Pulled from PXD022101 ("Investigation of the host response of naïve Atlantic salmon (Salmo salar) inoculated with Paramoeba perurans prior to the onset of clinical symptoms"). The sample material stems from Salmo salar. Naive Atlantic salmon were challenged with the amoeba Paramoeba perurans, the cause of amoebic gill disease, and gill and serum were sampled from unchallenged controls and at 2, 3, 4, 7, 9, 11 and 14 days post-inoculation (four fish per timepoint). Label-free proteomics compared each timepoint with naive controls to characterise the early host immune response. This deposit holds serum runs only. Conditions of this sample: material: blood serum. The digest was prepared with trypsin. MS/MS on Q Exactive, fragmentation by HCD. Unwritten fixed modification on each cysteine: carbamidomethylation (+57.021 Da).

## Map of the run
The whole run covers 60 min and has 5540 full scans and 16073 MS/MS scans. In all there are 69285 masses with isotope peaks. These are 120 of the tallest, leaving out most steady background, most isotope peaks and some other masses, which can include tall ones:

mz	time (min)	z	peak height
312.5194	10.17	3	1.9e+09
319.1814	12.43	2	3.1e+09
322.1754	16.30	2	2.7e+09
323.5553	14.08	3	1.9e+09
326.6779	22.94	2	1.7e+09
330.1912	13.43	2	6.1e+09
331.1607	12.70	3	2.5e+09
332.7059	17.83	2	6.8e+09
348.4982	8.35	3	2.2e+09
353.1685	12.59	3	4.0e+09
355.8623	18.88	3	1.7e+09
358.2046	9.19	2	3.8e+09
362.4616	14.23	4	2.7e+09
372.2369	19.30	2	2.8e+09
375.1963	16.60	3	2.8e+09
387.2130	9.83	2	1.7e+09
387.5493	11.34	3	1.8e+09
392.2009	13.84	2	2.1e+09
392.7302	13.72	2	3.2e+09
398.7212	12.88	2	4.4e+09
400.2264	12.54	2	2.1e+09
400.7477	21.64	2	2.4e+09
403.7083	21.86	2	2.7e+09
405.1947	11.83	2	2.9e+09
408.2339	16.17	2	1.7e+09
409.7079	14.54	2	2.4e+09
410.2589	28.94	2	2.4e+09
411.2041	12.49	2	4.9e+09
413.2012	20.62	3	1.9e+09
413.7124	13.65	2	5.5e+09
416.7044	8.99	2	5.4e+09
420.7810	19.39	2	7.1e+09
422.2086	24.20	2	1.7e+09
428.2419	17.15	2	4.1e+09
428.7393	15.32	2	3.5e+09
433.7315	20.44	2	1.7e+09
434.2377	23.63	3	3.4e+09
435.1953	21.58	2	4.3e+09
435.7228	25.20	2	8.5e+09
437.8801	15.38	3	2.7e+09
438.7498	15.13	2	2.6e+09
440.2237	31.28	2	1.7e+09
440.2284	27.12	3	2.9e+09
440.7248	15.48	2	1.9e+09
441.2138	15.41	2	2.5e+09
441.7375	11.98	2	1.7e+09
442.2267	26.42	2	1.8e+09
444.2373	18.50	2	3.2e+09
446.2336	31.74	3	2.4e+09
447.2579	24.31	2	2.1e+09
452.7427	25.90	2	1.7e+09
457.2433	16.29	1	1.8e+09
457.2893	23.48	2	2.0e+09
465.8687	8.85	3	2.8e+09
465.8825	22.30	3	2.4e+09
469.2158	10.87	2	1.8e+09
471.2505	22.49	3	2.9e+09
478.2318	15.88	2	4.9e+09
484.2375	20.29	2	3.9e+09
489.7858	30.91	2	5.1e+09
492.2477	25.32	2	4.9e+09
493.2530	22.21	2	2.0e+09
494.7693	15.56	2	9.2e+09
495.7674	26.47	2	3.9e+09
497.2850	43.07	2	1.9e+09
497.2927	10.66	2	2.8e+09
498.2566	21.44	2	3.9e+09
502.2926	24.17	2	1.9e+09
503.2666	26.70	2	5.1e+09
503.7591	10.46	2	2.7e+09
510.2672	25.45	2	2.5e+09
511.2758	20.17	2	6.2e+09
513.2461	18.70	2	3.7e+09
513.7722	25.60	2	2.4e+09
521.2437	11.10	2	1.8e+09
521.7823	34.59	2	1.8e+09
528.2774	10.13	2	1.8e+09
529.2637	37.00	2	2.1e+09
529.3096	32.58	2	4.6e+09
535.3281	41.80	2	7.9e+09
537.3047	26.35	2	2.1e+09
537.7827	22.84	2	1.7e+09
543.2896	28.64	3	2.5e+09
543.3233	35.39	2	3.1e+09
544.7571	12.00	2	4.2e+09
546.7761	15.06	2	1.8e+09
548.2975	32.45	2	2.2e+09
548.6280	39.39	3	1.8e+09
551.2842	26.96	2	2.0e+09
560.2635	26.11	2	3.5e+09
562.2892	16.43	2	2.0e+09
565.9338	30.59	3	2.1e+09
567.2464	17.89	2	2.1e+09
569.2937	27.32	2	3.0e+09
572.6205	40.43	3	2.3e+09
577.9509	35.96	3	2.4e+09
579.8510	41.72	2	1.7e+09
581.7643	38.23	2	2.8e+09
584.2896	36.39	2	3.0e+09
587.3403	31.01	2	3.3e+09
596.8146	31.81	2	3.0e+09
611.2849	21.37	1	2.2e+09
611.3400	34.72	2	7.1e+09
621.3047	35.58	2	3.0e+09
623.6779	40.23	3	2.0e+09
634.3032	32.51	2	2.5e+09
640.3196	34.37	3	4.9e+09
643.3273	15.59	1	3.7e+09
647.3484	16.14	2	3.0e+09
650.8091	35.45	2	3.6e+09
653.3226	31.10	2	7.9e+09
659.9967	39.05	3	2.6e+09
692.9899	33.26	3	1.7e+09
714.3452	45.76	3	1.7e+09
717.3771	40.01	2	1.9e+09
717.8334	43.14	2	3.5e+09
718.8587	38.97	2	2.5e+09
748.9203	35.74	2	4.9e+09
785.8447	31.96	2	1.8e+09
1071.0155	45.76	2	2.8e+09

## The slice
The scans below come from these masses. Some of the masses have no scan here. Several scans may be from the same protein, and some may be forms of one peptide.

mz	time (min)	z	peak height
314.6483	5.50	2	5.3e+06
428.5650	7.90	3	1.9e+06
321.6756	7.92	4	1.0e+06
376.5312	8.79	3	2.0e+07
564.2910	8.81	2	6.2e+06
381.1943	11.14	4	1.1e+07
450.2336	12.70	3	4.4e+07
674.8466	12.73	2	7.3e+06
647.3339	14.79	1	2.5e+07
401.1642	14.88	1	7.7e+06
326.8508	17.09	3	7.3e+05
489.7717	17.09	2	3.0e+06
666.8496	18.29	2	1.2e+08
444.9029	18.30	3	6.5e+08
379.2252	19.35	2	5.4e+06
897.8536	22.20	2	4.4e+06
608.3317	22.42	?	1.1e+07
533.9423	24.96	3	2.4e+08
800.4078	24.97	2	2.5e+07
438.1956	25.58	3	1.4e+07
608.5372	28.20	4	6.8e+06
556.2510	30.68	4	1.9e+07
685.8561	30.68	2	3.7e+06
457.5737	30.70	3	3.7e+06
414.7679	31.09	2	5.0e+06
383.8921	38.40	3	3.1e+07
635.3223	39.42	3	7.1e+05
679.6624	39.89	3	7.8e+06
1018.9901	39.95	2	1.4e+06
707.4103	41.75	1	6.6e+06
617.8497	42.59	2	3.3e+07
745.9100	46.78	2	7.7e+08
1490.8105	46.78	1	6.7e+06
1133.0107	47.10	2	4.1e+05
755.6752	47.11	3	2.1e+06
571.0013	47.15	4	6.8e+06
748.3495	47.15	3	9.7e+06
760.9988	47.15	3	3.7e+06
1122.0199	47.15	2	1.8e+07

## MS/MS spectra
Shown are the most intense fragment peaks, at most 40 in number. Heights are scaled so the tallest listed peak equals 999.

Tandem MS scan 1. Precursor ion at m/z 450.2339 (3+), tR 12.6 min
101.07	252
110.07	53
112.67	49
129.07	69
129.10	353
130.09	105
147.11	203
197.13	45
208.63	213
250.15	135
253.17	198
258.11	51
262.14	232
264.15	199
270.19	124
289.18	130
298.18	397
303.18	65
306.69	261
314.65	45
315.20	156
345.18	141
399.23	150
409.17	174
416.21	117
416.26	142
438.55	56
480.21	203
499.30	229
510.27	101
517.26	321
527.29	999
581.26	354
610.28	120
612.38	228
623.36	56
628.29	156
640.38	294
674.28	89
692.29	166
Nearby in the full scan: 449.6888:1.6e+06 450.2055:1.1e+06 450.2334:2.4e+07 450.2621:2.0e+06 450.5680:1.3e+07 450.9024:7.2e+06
Peak identities: y1 +K 147.11 | y2 +D 262.14 | y3 +M(+15.99) 409.17 | y4 +A 480.21 | y5 +T 581.26 | b2 +IR 270.19 | b3 +E 399.23 | b4 +Q 527.29 | b4^2+ 264.15 | b5 +L 640.38 | y1-H2O 129.10 | y1-NH3 130.09 | y3-CH4SO 345.18 | y4-CH4SO 416.21 | y5-CH4SO 517.26 | y6-NH3 692.29 | b2-NH3 253.17 | b4-NH3 510.27 | a4 499.30 | a5 612.38 | int. EQ 258.11 | immonium Q 101.07
Likeliest peptide: IREQLQTAM(+15.99)DK (99%)
From: Apolipoprotein Eb (apoeb, A0A1S3N6Y0)

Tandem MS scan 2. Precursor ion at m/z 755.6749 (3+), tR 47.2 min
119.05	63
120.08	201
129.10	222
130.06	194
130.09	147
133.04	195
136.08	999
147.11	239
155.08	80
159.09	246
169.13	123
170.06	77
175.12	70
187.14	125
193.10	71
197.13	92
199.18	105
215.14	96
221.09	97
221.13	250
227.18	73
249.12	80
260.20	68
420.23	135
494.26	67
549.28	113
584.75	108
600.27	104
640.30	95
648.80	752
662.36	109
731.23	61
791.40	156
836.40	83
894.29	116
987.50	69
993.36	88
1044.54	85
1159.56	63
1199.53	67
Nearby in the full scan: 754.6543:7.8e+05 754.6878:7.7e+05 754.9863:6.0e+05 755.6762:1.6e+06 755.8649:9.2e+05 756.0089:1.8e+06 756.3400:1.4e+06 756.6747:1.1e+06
Peak identities: y1 +K 147.11 | y2 +L 260.20 | y3 +C 420.23 | y4 +E 549.28 | y5 +I 662.36 | y6 +E 791.40 | y8 +PV 987.50 | y8^2+ 494.26 | y9 +G 1044.54 | y10 +D 1159.56 | y14^2+ 836.40 | b2 +YG 221.09 | b6 731.23 | b7 +Y 894.29 | b8 +V 993.36 | y1-H2O 129.10 | y1-NH3 130.09 | a2 193.10 | int. GP 155.08 | int. PV-CO 169.13 | int. PV 197.13 | immonium C(cam) 133.04 | immonium Y 136.08
Likeliest peptide: YGCNVDYVLDGPVEIECLK + a sodium ion in place of a proton (+21.982 Da) (site open) (90%)
From: Beta-2-glycoprotein 1 (LOC106564885, A0A1S3L7B6)

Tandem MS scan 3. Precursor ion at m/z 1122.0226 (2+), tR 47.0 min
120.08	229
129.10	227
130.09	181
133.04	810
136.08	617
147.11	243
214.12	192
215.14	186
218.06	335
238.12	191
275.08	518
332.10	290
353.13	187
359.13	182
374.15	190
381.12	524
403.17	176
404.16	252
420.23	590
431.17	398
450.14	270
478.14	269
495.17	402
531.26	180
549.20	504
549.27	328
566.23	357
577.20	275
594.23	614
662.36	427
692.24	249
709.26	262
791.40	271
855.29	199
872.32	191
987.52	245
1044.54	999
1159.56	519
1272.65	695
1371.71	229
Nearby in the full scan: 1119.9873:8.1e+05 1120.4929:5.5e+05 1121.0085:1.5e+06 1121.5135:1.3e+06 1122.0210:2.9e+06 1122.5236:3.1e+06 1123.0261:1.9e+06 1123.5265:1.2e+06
Against scan 2, this peptide measures about 21.97 Da lighter. The peaks in common include scan 2's y1, y3, y4, y5, y6, y9 and y10. Shifted by that mass: that scan's b6 to 709.26, b7 to 872.32.
Peak identities: y1 +K 147.11 | y3 +CL 420.23 | y4 +E 549.27 | y5 +I 662.36 | y6 +E 791.40 | y8 +PV 987.52 | y9 +G 1044.54 | y10 +D 1159.56 | y11 +L 1272.65 | y12 +V 1371.71 | b3 +YGC 381.12 | b4 +N 495.17 | b5 +V 594.23 | b6 +D 709.26 | b7 +Y 872.32 | y1-H2O 129.10 | y1-NH3 130.09 | y4-H2O 531.26 | b4-NH3 478.14 | b5-NH3 577.20 | b6-NH3 692.24 | b7-NH3 855.29 | a3 353.13 | a5 566.23 | int. NV 214.12 | int. GC 218.06 | int. CN 275.08 | int. GCN 332.10 | int. CNV 374.15 | int. GCNV 431.17 | immonium C(cam) 133.04 | immonium Y 136.08
Likeliest peptide: YGCNVDYVLDGPVEIECLK (99%)
From: Beta-2-glycoprotein 1 (LOC106564885, A0A1S3L7B6)

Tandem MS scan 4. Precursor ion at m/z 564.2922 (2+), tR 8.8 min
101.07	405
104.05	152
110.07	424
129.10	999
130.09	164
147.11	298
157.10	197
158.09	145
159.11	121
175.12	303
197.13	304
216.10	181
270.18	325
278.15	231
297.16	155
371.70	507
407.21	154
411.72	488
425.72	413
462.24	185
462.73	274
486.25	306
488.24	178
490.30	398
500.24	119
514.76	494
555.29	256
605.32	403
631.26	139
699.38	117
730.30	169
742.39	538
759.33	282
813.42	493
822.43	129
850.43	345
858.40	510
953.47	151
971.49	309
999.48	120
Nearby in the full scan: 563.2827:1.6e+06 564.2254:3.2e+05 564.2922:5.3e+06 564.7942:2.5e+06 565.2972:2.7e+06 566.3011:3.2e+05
Peak identities: y1 +R 175.12 | y4 +TTI 490.30 | y5 +D 605.32 | y6 +H 742.39 | y6^2+ 371.70 | y7 +A 813.42 | y7^2+ 407.21 | y9^2+ +SQ 514.76 | b9 953.47 | y1-NH3 158.09 | y8-H2O^2+ 462.24 | y8-NH3^2+ 462.73 | b3-H2O 297.16 | a2 159.11 | precursor-H2O^2+ 555.29 | int. SQ 216.10 | immonium Q 101.07 | immonium H 110.07
Likeliest peptide: VSQAHDTTIR (99%)
From: Apolipoprotein Eb (apoeb, A0A1S3N6Y0)

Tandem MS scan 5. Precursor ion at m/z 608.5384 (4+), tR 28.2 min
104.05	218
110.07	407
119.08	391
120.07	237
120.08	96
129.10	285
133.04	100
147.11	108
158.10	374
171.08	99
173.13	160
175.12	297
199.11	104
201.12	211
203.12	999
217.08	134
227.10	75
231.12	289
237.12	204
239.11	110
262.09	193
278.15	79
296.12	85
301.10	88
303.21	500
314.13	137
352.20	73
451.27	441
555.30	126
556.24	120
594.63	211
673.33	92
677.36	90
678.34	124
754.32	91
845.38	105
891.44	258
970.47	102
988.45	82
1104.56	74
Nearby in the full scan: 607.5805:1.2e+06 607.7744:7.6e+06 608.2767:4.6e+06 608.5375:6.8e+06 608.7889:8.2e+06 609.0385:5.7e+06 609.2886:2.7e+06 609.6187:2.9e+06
Peak identities: y1 +R 175.12 | y2 +K 303.21 | y4 +HD 555.30 | y4^2+ 278.15 | y9 1104.56 | y11^2+ +HN 678.34 | y15^2+ 891.44 | y15^3+ 594.63 | y17^2+ +SA 970.47 | b2 +MV 231.12 | a2 203.12 | int. VT-CO 173.13 | int. PT 199.11 | int. VT 201.12 | int. TD 217.08 | int. TC 262.09 | int. TIH 352.20 | immonium M 104.05 | immonium H 110.07 | immonium F 120.08 | immonium C(cam) 133.04
Likeliest peptide: MVTCSAPTDIHNGFMTIHDKR (90%)
From: Beta-2-glycoprotein 1 (LOC106564885, A0A1S3L7B6)

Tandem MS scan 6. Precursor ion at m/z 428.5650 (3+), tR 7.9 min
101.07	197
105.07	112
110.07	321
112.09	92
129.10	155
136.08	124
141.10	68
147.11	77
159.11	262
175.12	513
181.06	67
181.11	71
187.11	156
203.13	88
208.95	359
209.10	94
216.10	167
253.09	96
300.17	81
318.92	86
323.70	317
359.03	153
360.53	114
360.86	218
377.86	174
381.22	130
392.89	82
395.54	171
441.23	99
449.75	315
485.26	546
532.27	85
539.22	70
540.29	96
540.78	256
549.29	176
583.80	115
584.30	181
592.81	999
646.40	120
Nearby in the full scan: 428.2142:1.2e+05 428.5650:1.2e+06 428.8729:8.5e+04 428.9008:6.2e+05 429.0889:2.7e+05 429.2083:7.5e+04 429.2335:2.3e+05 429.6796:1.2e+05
Against scan 4, the neutral mass is about 156.10 Da heavier. Recurring here: scan 4's y1. Moved by the same mass, divided by the ion's charge: that scan's y4 to 646.40 (y5 here), y6^2+ to 449.75 (y7^2+ here), y7^2+ to 485.26 (y8^2+ here), y9^2+ to 592.81 (y10^2+ here).
Peak identities: y1 +R 175.12 | y5 646.40 | y5^2+ 323.70 | y6^2+ +D 381.22 | y7^2+ +H 449.75 | y8^2+ +A 485.26 | y9^2+ +Q 549.29 | y10^2+ +S 592.81 | y10^3+ 395.54 | b2 +VS 187.11 | y7-NH3^2+ 441.23 | y9-H2O^2+ 540.29 | y9-NH3^2+ 540.78 | y10-H2O^2+ 583.80 | y10-NH3^2+ 584.30 | a2 159.11 | int. AH-CO 181.11 | int. AH 209.10 | int. SQ 216.10 | int. HD 253.09 | immonium Q 101.07 | immonium H 110.07 | immonium R-NH3 112.09
Likeliest peptide: VSQAHDTTIRR (99%)
From: Apolipoprotein Eb (apoeb, A0A1S3N6Y0)

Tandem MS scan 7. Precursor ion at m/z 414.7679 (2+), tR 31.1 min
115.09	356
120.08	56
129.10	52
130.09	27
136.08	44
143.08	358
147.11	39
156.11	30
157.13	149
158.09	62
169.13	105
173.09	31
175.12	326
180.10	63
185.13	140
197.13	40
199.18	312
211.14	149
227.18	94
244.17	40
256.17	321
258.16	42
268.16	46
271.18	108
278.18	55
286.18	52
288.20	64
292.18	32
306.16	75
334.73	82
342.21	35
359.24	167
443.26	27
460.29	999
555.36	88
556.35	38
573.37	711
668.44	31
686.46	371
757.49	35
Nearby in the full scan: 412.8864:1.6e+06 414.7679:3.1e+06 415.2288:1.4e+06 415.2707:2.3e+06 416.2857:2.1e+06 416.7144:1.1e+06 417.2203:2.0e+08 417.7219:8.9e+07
Peak identities: y1 +R 175.12 | y2 +L 288.20 | y3 +A 359.24 | y4 +T 460.29 | y5 +L 573.37 | y6 +L 686.46 | y7 +A 757.49 | b2 +AA 143.08 | b3 +L 256.17 | y1-NH3 158.09 | y2-NH3 271.18 | y3-NH3 342.21 | y4-NH3 443.26 | y5-H2O 555.36 | y5-H2O^2+ 278.18 | y6-H2O 668.44 | y6-H2O^2+ 334.73 | a2 115.09 | int. AL-CO 157.13 | int. TA 173.09 | int. AL 185.13 | int. LL-CO 199.18 | int. LL 227.18 | int. LTA-H2O 268.16 | int. LTA 286.18
Likeliest peptide: AALLTALR (70%); else AALITALR (25%)
I/L variants: identical fragment masses.
From: Inhibin beta B chain (LOC106566127, A0A1S3LER5)

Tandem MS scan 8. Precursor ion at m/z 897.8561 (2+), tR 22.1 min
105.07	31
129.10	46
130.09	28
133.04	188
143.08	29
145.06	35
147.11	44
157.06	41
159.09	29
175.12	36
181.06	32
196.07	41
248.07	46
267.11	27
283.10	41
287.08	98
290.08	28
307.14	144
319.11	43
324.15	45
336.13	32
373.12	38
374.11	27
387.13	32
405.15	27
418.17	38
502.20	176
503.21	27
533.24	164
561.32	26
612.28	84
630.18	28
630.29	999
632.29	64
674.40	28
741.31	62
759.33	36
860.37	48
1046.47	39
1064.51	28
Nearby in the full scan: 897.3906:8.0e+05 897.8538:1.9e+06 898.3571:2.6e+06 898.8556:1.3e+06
Peak identities: y1 +K 147.11 | y2 +C 307.14 | y4 +PE 533.24 | y5 +P 630.29 | y6 +E 759.33 | y7 +T 860.37 | y8 +W 1046.47 | b2 +GS 145.06 | y1-H2O 129.10 | y1-NH3 130.09 | y3-H2O 418.17 | y5-H2O 612.28 | b3-H2O 287.08 | b4-H2O 374.11 | int. SC 248.07 | int. EC 290.08 | int. CSA 319.11 | int. EPP 324.15 | int. PEC 387.13 | immonium C(cam) 133.04 | immonium W 159.09
Likeliest peptide: GSCSANGDWTEPPECK (99%)
From: Beta-2-glycoprotein 1 (LOC106564885, A0A1S3L7B6)

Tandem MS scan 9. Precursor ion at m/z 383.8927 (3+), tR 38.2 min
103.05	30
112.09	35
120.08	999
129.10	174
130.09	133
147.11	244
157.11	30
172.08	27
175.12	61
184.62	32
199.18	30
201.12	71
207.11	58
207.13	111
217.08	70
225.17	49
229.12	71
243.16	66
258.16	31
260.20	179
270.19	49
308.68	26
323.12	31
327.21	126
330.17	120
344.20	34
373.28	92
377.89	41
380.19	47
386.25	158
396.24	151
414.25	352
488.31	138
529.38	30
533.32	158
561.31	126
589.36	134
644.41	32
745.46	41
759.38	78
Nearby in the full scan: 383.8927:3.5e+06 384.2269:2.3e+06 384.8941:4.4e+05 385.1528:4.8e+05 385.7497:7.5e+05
Peak identities: y1 +K 147.11 | y2 +L 260.20 | y3 +L 373.28 | y4 +D 488.31 | y5 +T 589.36 | b2 +RL 270.19 | b3 +G 327.21 | b4 +S 414.25 | b5 +F 561.31 | y1-H2O 129.10 | y1-NH3 130.09 | b4-H2O 396.24 | b7-H2O 759.38 | b7-H2O^2+ 380.19 | a4 386.25 | a5 533.32 | precursor-H2O^3+ 377.89 | int. DL-CO 201.12 | int. TD 217.08 | int. DL 229.12 | int. TDL 330.17 | immonium R-NH3 112.09 | immonium F 120.08
Likeliest peptide: RLGSFTDLLK (99%)
From: Apolipoprotein Eb (apoeb, A0A1S3N6Y0)

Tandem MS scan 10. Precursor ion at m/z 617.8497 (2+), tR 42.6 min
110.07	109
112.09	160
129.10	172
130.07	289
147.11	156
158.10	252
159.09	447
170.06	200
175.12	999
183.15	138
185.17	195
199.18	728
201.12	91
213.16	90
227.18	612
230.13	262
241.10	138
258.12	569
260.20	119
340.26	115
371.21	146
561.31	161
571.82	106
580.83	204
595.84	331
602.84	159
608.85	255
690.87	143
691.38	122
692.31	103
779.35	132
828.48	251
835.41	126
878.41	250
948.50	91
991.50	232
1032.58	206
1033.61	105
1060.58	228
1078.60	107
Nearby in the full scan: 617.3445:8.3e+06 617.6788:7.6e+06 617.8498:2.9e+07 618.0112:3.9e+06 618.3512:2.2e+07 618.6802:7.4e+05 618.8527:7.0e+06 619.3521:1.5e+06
Peak identities: no ion series assigned
Likeliest peptide: no confident match

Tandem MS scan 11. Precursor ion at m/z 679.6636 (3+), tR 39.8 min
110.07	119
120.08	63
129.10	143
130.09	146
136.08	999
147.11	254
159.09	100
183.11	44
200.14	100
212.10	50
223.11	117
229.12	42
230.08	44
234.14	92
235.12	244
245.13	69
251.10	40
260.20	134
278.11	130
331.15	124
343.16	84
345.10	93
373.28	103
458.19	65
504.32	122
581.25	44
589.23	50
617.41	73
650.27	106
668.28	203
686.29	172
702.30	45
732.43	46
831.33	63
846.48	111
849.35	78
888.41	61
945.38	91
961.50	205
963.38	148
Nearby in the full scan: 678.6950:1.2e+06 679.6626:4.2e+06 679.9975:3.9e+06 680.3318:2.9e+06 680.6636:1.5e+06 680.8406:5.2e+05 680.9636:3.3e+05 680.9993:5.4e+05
Peak identities: y1 +K 147.11 | y2 +I 260.20 | y3 +L 373.28 | y4 +M 504.32 | y5 +I 617.41 | y6 +D 732.43 | y7 +N 846.48 | y8 +D 961.50 | b2 +HP 235.12 | b6 686.29 | b7 +Y 849.35 | y1-H2O 129.10 | y1-NH3 130.09 | b3-H2O 331.15 | b5-H2O 581.25 | b6-H2O 668.28 | b7-H2O 831.33 | b8-H2O 945.38 | int. PN 212.10 | int. YS-CO 223.11 | int. ID 229.12 | int. DN 230.08 | int. IM 245.13 | int. YS 251.10 | int. NY 278.11 | int. NID 343.16 | int. DND 345.10 | int. IDND 458.19 | immonium H 110.07 | immonium Y 136.08
Likeliest peptide: HPNYSSYNIDNDIMLIK (99%)
From: Trypsin-1 (P35031)

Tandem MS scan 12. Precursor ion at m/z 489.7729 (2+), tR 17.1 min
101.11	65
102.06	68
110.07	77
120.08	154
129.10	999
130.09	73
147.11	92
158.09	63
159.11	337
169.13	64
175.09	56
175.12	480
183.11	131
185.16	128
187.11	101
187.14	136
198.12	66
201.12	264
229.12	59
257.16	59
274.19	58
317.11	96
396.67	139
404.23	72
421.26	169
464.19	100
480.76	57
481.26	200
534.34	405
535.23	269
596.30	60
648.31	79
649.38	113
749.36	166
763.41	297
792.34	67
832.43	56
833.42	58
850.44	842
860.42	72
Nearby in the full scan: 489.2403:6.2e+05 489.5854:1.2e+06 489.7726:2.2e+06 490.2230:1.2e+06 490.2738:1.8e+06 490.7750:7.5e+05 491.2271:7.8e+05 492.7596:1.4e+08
Peak identities: y1 +R 175.12 | y2 +V 274.19 | y3 +F 421.26 | y4 +I 534.34 | y6 +ND 763.41 | y7 +S 850.44 | y1-NH3 158.09 | y2-NH3 257.16 | y3-NH3 404.23 | y7-H2O 832.43 | y7-NH3 833.42 | b2-H2O 198.12 | a1 101.11 | precursor-H2O^2+ 480.76 | precursor-NH3^2+ 481.26 | int. SND 317.11 | immonium F 120.08
Likeliest peptide: KSNDIFVR (99%)
From: Cystatin (CYT, B5XEA7)
Apparently also in the isolation window: EVTLACER, 2+, precursor 489.24. Ions: b2 229.12 | y3 464.19 | y4 535.23 | y5 648.31 | y6 749.36

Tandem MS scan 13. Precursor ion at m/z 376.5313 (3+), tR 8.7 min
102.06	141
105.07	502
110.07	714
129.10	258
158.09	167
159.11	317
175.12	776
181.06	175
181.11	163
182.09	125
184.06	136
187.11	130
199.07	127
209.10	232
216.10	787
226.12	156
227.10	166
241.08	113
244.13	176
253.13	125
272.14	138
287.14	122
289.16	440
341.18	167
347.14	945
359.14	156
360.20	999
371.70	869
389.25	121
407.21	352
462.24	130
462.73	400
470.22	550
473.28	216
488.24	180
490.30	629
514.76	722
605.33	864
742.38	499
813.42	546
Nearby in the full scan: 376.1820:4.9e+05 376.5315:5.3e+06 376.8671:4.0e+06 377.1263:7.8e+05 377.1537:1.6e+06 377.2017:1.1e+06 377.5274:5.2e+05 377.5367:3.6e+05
The same neutral mass as scan 4, in a different charge state and at about the same time. The peaks in common include that scan's y1, y4, y5, y6, y6^2+, y7, y7^2+ and y9^2+.
Peak identities: y1 +R 175.12 | y3 +TI 389.25 | y4 +T 490.30 | y5 +D 605.33 | y6 +H 742.38 | y6^2+ 371.70 | y7 +A 813.42 | y7^2+ 407.21 | y9^2+ +SQ 514.76 | b2 +VS 187.11 | y1-NH3 158.09 | y8-H2O^2+ 462.24 | y8-NH3^2+ 462.73 | b5-H2O^2+ 253.13 | a2 159.11 | int. AH-CO 181.11 | int. AH 209.10 | int. SQ 216.10 | int. SQA 287.14 | immonium H 110.07
Likeliest peptide: VSQAHDTTIR (99%)
From: Apolipoprotein Eb (apoeb, A0A1S3N6Y0)

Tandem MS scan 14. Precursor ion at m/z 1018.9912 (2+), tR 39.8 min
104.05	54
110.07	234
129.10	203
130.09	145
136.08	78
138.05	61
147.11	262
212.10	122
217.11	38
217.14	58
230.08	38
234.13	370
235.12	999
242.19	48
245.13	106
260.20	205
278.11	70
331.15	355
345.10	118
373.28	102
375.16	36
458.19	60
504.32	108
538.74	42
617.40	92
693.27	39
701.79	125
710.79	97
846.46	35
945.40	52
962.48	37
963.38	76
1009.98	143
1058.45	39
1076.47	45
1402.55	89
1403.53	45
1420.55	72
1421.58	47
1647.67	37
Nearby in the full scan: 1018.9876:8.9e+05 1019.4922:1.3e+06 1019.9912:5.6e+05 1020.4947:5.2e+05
The same neutral mass as scan 11, in a different charge state and at about the same time. Recurring here: scan 11's b2, y1, y2, y3, y4, y5 and y7.
Peak identities: y1 +K 147.11 | y2 +I 260.20 | y3 +L 373.28 | y4 +M 504.32 | y5 +I 617.40 | y7 +ND 846.46 | b2 +HP 235.12 | b9 1076.47 | b9^2+ 538.74 | b12^2+ +DND 710.79 | y1-H2O 129.10 | y1-NH3 130.09 | y2-H2O 242.19 | b2-H2O 217.11 | b3-H2O 331.15 | b12-H2O^2+ 701.79 | b14-NH3 1647.67 | precursor-H2O^2+ 1009.98 | int. PN 212.10 | int. IM-CO 217.14 | int. DN 230.08 | int. IM 245.13 | int. NY 278.11 | int. DND 345.10 | int. PNY 375.16 | int. IDND 458.19 | immonium M 104.05 | immonium H 110.07 | immonium Y 136.08
Likeliest peptide: HPNYSSYNIDNDIMLIK (99%)
From: Trypsin-1 (P35031)

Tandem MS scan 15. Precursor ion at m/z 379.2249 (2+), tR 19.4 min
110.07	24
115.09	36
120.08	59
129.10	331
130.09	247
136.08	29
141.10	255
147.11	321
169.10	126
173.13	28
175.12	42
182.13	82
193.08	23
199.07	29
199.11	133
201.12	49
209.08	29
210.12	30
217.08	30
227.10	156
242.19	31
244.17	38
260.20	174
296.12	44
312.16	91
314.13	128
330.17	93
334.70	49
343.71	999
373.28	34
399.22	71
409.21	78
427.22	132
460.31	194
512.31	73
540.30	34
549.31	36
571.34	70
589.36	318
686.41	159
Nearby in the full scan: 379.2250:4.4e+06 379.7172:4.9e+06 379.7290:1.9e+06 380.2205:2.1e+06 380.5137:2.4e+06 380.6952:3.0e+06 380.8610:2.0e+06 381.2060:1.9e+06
Peak identities: y1 +K 147.11 | y2 +L 260.20 | y3 +L 373.28 | y4 +S 460.31 | y5 +E 589.36 | y6 +P 686.41 | y6^2+ 343.71 | b2 +AP 169.10 | y1-H2O 129.10 | y1-NH3 130.09 | y2-H2O 242.19 | y5-H2O 571.34 | y6-H2O^2+ 334.70 | a2 141.10 | int. SL-CO 173.13 | int. ES-H2O 199.07 | int. PE-CO 199.11 | int. SL 201.12 | int. ES 217.08 | int. PE 227.10 | int. PES-H2O 296.12 | int. ESL-H2O 312.16 | int. PES 314.13 | int. ESL 330.17 | int. PESL 427.22 | int. PESLL 540.30
Likeliest peptide: APESLLK (99%)
From: Nucleoside diphosphate kinase (LOC100136353, O57560)

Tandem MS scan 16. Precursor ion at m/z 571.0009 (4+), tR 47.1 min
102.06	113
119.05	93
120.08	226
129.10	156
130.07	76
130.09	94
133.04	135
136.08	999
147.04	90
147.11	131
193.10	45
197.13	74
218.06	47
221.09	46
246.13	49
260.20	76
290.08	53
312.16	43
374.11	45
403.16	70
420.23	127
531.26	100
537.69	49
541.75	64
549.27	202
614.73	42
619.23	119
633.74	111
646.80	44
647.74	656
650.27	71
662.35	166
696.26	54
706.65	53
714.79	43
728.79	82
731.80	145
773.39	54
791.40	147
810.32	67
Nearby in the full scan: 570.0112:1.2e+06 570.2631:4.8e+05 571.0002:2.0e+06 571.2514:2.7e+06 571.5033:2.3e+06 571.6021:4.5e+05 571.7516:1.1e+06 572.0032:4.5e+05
Peak identities: y1 +K 147.11 | y2 +L 260.20 | y3 +C 420.23 | y4 +E 549.27 | y5 +I 662.35 | y6 +E 791.40 | b2 +YG 221.09 | y1-H2O 129.10 | y1-NH3 130.09 | y4-H2O 531.26 | y6-H2O 773.39 | y11-H2O^2+ 646.80 | a2 193.10 | int. PV 197.13 | int. GC 218.06 | int. EC 290.08 | immonium E 102.06 | immonium C(cam) 133.04 | immonium Y 136.08
Likeliest peptide: YGCNVDYVLDGPVEIECLK, carrying a calcium ion in place of two protons (+37.947 Da) at an undetermined site (40%)
From: Beta-2-glycoprotein 1 (LOC106564885, A0A1S3L7B6), if the peptide is right

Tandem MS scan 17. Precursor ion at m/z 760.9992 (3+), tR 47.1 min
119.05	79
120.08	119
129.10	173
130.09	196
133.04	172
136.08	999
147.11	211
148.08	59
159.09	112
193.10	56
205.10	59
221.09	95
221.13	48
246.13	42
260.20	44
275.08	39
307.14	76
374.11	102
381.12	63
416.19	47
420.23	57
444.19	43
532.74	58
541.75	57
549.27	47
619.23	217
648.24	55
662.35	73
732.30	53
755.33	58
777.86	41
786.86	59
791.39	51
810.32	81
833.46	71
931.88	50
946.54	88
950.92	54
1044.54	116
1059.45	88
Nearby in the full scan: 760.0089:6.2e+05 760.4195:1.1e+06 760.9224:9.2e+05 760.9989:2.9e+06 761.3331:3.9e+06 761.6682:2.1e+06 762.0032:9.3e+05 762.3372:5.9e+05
Against scan 3, this peptide measures about 37.95 Da heavier. The peaks in common include that scan's b3, y1, y3, y4, y5, y6 and y9.
Peak identities: y1 +K 147.11 | y2 +L 260.20 | y3 +C 420.23 | y4 +E 549.27 | y5 +I 662.35 | y6 +E 791.39 | y9 +GPV 1044.54 | y16^2+ 950.92 | y18^2+ +GC 1059.45 | b2 +YG 221.09 | b3 +C 381.12 | y1-H2O 129.10 | y1-NH3 130.09 | a2 193.10 | precursor-NH3^3+ 755.33 | int. CN 275.08 | immonium C(cam) 133.04 | immonium Y 136.08
Likeliest peptide: YGCNVDYVLDGPVEIECLK with a calcium ion in place of two protons (+37.947 Da); the site is not settled (90%)
From: Beta-2-glycoprotein 1 (LOC106564885, A0A1S3L7B6)

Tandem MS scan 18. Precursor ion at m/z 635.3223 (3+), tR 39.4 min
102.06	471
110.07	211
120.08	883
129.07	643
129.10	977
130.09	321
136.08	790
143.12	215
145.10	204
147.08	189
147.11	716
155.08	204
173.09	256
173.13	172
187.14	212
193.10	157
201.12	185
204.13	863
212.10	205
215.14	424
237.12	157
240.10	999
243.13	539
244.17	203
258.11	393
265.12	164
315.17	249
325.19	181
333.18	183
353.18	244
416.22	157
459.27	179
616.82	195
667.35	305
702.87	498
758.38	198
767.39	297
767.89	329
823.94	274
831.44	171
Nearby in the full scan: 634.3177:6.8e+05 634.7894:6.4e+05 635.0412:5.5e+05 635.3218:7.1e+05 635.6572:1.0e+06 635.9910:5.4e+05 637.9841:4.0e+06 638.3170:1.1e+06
Peak identities: y1 +K 147.11 | y2 +G 204.13 | y3 +E 333.18 | y8^2+ 459.27 | y11^2+ +AED 616.82 | y12^2+ +T 667.35 | y13^2+ +A 702.87 | y14^2+ +E 767.39 | y15^2+ +L 823.94 | b2 +EQ 258.11 | y1-H2O 129.10 | y1-NH3 130.09 | y3-H2O 315.17 | y14-H2O^2+ 758.38 | b2-H2O 240.10 | b3-H2O 353.18 | a1 102.06 | int. AT-CO 145.10 | int. AT-H2O 155.08 | int. AT 173.09 | int. TL-CO 187.14 | int. TL 215.14 | int. LE 243.13 | y14^2+ isotope 767.89
Likeliest peptide: EQLEATAEDLRTTLEGK (99%)
From: Apolipoprotein Eb (apoeb, A0A1S3N6Y0)

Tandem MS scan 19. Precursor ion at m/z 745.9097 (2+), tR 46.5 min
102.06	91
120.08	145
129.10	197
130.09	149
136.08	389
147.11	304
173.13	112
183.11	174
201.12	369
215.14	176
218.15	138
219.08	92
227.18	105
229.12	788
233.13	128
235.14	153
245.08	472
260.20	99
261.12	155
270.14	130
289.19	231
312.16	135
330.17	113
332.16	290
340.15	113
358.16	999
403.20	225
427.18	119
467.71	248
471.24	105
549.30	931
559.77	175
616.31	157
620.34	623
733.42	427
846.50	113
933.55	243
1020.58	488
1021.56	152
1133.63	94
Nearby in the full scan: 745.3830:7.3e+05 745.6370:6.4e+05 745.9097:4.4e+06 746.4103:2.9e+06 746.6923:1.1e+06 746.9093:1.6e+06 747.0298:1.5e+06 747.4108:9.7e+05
Peak identities: y1 +K 147.11 | y2 +A 218.15 | y3 +A 289.19 | y5 +PY 549.30 | y6 +A 620.34 | y7 +I 733.42 | y8 +L 846.50 | y10 +SS 1020.58 | b2 +ID 229.12 | b3 +E 358.16 | b4 +L 471.24 | y1-H2O 129.10 | y1-NH3 130.09 | b3-H2O 340.15 | b10-H2O 1021.56 | a2 201.12 | a3 330.17 | int. LI 227.18 | int. PY-CO 233.13 | int. DE 245.08 | int. PY 261.12 | int. APY 332.16 | int. APYA 403.20 | immonium E 102.06 | immonium Y 136.08
Likeliest peptide: IDELSSLIAPYAAK (99%)
From: Apolipoprotein Eb (apoeb, A0A1S3N6Y0)

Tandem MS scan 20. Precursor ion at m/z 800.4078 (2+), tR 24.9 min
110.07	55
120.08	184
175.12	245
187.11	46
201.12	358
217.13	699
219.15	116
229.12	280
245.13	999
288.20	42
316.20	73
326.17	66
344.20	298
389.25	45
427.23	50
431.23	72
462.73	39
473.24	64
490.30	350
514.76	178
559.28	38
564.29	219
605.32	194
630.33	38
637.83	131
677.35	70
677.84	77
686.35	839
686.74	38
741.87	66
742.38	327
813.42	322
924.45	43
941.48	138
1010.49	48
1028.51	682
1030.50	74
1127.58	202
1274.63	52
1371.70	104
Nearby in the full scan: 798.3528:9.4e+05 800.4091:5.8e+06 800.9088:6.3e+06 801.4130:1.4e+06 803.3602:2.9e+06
Against scan 13, the neutral mass is about 472.23 Da heavier. Shared peaks include that scan's y1, y3, y4, y5, y6, y7 and y9^2+.
Peak identities: y1 +R 175.12 | y2 +I 288.20 | y3 +T 389.25 | y4 +T 490.30 | y5 +D 605.32 | y6 +H 742.38 | y7 +A 813.42 | y8 +Q 941.48 | y9 +S 1028.51 | y9^2+ 514.76 | y10 +V 1127.58 | y10^2+ 564.29 | y11^2+ +F 637.83 | y12 +P 1371.70 | y12^2+ 686.35 | b2 +VE 229.12 | b3 +P 326.17 | b4 +F 473.24 | y8-NH3 924.45 | y8-NH3^2+ 462.73 | y9-H2O 1010.49 | y12-H2O^2+ 677.35 | y12-NH3^2+ 677.84 | y13-H2O^2+ 741.87 | a2 201.12 | int. VS 187.11 | int. PF-CO 217.13 | int. PF 245.13 | int. PFV 344.20 | int. PFVS 431.23 | int. PFVSQ 559.28 | int. PFVSQA 630.33 | immonium H 110.07 | immonium F 120.08
Likeliest peptide: VEPFVSQAHDTTIR (99%)
From: Apolipoprotein Eb (apoeb, A0A1S3N6Y0)

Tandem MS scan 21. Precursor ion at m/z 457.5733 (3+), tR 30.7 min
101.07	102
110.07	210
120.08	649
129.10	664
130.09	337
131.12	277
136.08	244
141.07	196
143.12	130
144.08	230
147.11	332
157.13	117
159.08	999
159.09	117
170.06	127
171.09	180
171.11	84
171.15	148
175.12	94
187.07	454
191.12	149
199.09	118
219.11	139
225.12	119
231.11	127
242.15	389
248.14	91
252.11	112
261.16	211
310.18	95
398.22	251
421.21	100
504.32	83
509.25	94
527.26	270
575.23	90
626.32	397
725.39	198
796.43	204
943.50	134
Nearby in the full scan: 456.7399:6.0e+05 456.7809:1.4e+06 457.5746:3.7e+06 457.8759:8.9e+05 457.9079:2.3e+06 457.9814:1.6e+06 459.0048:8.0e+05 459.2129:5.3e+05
Peak identities: y1 +K 147.11 | y2 +N 261.16 | y3 +H 398.22 | y5 +VE 626.32 | y6 +V 725.39 | y7 +A 796.43 | y8 +F 943.50 | b2 +DA 187.07 | y1-H2O 129.10 | y1-NH3 130.09 | y4-H2O 509.25 | a2 159.08 | int. AV-CO 143.12 | int. AV 171.11 | int. FA-CO 191.12 | int. FA 219.11 | int. LQ 242.15 | int. HN 252.11 | immonium Q 101.07 | immonium H 110.07 | immonium F 120.08
Likeliest peptide: DALQFAVVEHNK (99%)
From: Cystatin (CYT, B5XEA7)

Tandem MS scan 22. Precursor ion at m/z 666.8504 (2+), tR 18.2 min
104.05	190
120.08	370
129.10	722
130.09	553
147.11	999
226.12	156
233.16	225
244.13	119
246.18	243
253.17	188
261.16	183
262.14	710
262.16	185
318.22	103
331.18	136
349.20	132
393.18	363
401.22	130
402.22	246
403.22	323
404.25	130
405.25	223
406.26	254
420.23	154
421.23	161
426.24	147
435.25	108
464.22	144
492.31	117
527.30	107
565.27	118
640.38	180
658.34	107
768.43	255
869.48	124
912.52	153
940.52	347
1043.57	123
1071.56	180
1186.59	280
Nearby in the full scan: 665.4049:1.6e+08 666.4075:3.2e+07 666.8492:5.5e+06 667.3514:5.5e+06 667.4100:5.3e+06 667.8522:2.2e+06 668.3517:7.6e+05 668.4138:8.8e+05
Relative to scan 1, the neutral mass is about 15.99 Da lighter. Shared peaks include scan 1's b4, b5, y1 and y2. Shifted by that mass: that scan's y3 to 393.18, y4 to 464.22, y5 to 565.27.
Peak identities: y1 +K 147.11 | y2 +D 262.14 | y3 +M 393.18 | y4 +A 464.22 | y5 +T 565.27 | b4 527.30 | b5 +L 640.38 | b6 +Q 768.43 | b7 +T 869.48 | b7^2+ 435.25 | b8 +A 940.52 | b9 +M 1071.56 | b10 +D 1186.59 | y1-H2O 129.10 | y1-NH3 130.09 | y2-H2O 244.13 | b2-NH3 253.17 | b7-H2O^2+ 426.24 | a8 912.52 | a9 1043.57 | precursor-NH3^2+ 658.34 | immonium M 104.05
Likeliest peptide: IREQLQTAMDK (99%)
From: Apolipoprotein Eb (apoeb, A0A1S3N6Y0)

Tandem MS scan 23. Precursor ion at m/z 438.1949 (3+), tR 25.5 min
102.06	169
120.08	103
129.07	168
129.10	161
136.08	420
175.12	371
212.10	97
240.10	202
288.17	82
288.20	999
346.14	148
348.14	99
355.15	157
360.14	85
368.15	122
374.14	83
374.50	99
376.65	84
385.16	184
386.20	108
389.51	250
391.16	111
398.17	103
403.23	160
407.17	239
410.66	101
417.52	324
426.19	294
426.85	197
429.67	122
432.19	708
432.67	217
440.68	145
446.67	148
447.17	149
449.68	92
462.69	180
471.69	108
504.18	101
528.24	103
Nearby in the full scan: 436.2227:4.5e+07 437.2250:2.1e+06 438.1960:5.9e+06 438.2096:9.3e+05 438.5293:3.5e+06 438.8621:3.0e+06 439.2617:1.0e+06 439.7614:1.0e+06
Compared with scan 18, the neutral mass is about 591.38 Da lighter. Moved by the same mass, divided by the ion's charge: that scan's y13^2+ to 407.17 (y7^2+ here), y14^2+ to 471.69 (y8^2+ here), y15^2+ to 528.24 (y9^2+ here).
Peak identities: y1 +R 175.12 | y2 +L 288.20 | y3 +D 403.23 | y7^2+ 407.17 | y8^2+ +E 471.69 | y9^2+ +L 528.24 | y3-NH3 386.20 | y7-H2O^2+ 398.17 | y8-H2O^2+ 462.69 | b2-H2O 240.10 | a1 102.06 | precursor-H2O^3+ 432.19
Likeliest peptide: EQLEATAEDLR, carrying a calcium ion in place of two protons (+37.947 Da) at an undetermined site (90%)
From: Apolipoprotein Eb (apoeb, A0A1S3N6Y0)

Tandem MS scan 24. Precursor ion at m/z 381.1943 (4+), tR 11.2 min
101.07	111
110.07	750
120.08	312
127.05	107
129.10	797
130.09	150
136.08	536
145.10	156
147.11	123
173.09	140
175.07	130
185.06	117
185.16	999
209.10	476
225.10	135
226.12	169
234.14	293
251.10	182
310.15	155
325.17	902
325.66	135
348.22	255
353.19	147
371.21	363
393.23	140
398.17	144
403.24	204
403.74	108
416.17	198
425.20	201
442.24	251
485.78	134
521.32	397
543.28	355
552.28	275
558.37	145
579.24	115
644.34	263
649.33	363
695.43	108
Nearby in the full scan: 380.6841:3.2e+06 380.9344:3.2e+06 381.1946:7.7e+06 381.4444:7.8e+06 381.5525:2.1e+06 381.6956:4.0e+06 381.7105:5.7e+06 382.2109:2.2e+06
Peak identities: y1 +K 147.11 | y2 +S 234.14 | y3 +H 371.21 | y4 +A 442.24 | y5 +T 543.28 | y6 +T 644.34 | y1-H2O 129.10 | y1-NH3 130.09 | y3-H2O 353.19 | a2 185.16 | int. TAH 310.15 | int. GDKD 416.17 | immonium H 110.07 | immonium Y 136.08
Likeliest peptide: IVGDKDYSTTAHSK (90%)
From: L-lactate dehydrogenase (LOC106573043, A0A1S3MJX7)

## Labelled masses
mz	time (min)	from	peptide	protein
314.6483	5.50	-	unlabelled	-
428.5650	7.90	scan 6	VSQAHDTTIRR	apoeb
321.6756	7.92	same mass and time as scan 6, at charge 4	VSQAHDTTIRR	apoeb
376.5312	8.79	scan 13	VSQAHDTTIR	apoeb
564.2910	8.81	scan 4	VSQAHDTTIR	apoeb
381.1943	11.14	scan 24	IVGDKDYSTTAHSK	L-lactate dehydrogenase (A0A1S3MJX7)
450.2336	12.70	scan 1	IREQLQTAM(+15.99)DK	apoeb
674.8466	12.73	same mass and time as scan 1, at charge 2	IREQLQTAM(+15.99)DK	apoeb
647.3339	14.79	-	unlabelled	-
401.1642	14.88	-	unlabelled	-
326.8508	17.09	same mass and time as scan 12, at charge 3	KSNDIFVR	CYT
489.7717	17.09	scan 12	KSNDIFVR	CYT
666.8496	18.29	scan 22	IREQLQTAMDK	apoeb
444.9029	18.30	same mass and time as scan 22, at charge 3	IREQLQTAMDK	apoeb
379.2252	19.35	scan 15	APESLLK	Nucleoside diphosphate kinase (O57560)
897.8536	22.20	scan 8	GSCSANGDWTEPPECK	Beta-2-glycoprotein 1 (A0A1S3L7B6)
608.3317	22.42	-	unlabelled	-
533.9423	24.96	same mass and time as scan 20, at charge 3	VEPFVSQAHDTTIR	apoeb
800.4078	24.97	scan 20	VEPFVSQAHDTTIR	apoeb
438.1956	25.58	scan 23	EQLEATAEDLR with a calcium ion in place of two protons (+37.947 Da); the site is not settled	apoeb
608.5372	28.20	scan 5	MVTCSAPTDIHNGFMTIHDKR	Beta-2-glycoprotein 1 (A0A1S3L7B6)
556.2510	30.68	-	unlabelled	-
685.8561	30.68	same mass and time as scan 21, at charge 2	DALQFAVVEHNK	CYT
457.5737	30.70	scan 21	DALQFAVVEHNK	CYT
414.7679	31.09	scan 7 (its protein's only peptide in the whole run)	AALLTALR (I or L uncertain)	Inhibin beta B chain (A0A1S3LER5) (rests on one peptide)
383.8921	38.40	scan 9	RLGSFTDLLK	apoeb
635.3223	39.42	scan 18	EQLEATAEDLRTTLEGK	apoeb
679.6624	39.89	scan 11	HPNYSSYNIDNDIMLIK	Trypsin-1 (P35031)
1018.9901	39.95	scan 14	HPNYSSYNIDNDIMLIK	Trypsin-1 (P35031)
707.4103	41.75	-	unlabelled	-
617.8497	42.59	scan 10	unlabelled	-
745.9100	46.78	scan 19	IDELSSLIAPYAAK	apoeb
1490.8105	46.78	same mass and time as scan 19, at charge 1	IDELSSLIAPYAAK	apoeb
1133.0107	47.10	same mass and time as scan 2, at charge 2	YGCNVDYVLDGPVEIECLK + a sodium ion in place of a proton (+21.982 Da) (site open)	Beta-2-glycoprotein 1 (A0A1S3L7B6)
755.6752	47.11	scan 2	YGCNVDYVLDGPVEIECLK + a sodium ion in place of a proton (+21.982 Da) (site open)	Beta-2-glycoprotein 1 (A0A1S3L7B6)
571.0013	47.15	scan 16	YGCNVDYVLDGPVEIECLK, carrying a calcium ion in place of two protons (+37.947 Da) at an undetermined site (only a guess)	Beta-2-glycoprotein 1 (A0A1S3L7B6), if the peptide is right
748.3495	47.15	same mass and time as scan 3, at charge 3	YGCNVDYVLDGPVEIECLK	Beta-2-glycoprotein 1 (A0A1S3L7B6)
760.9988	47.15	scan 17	YGCNVDYVLDGPVEIECLK + a calcium ion in place of two protons (+37.947 Da) (site open)	Beta-2-glycoprotein 1 (A0A1S3L7B6)
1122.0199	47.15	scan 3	YGCNVDYVLDGPVEIECLK	Beta-2-glycoprotein 1 (A0A1S3L7B6)

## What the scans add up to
- Scans 1, 4, 6, 9, 13, 18, 19, 20, 22 and 23: 8 peptides of Apolipoprotein Eb (apoeb, A0A1S3N6Y0). These scans cover residues 186-209 and 228-269 of its 275 residues.
- Scans 2, 3, 5, 8 and 17: 3 peptides of Beta-2-glycoprotein 1 (LOC106564885, A0A1S3L7B6). These scans cover residues 188-224 and 234-252 of its 351 residues. Scan 16 may belong here too.
- Scans 12 and 21: 2 peptides of Cystatin (CYT, B5XEA7). These scans cover residues 39-58 of its 132 residues.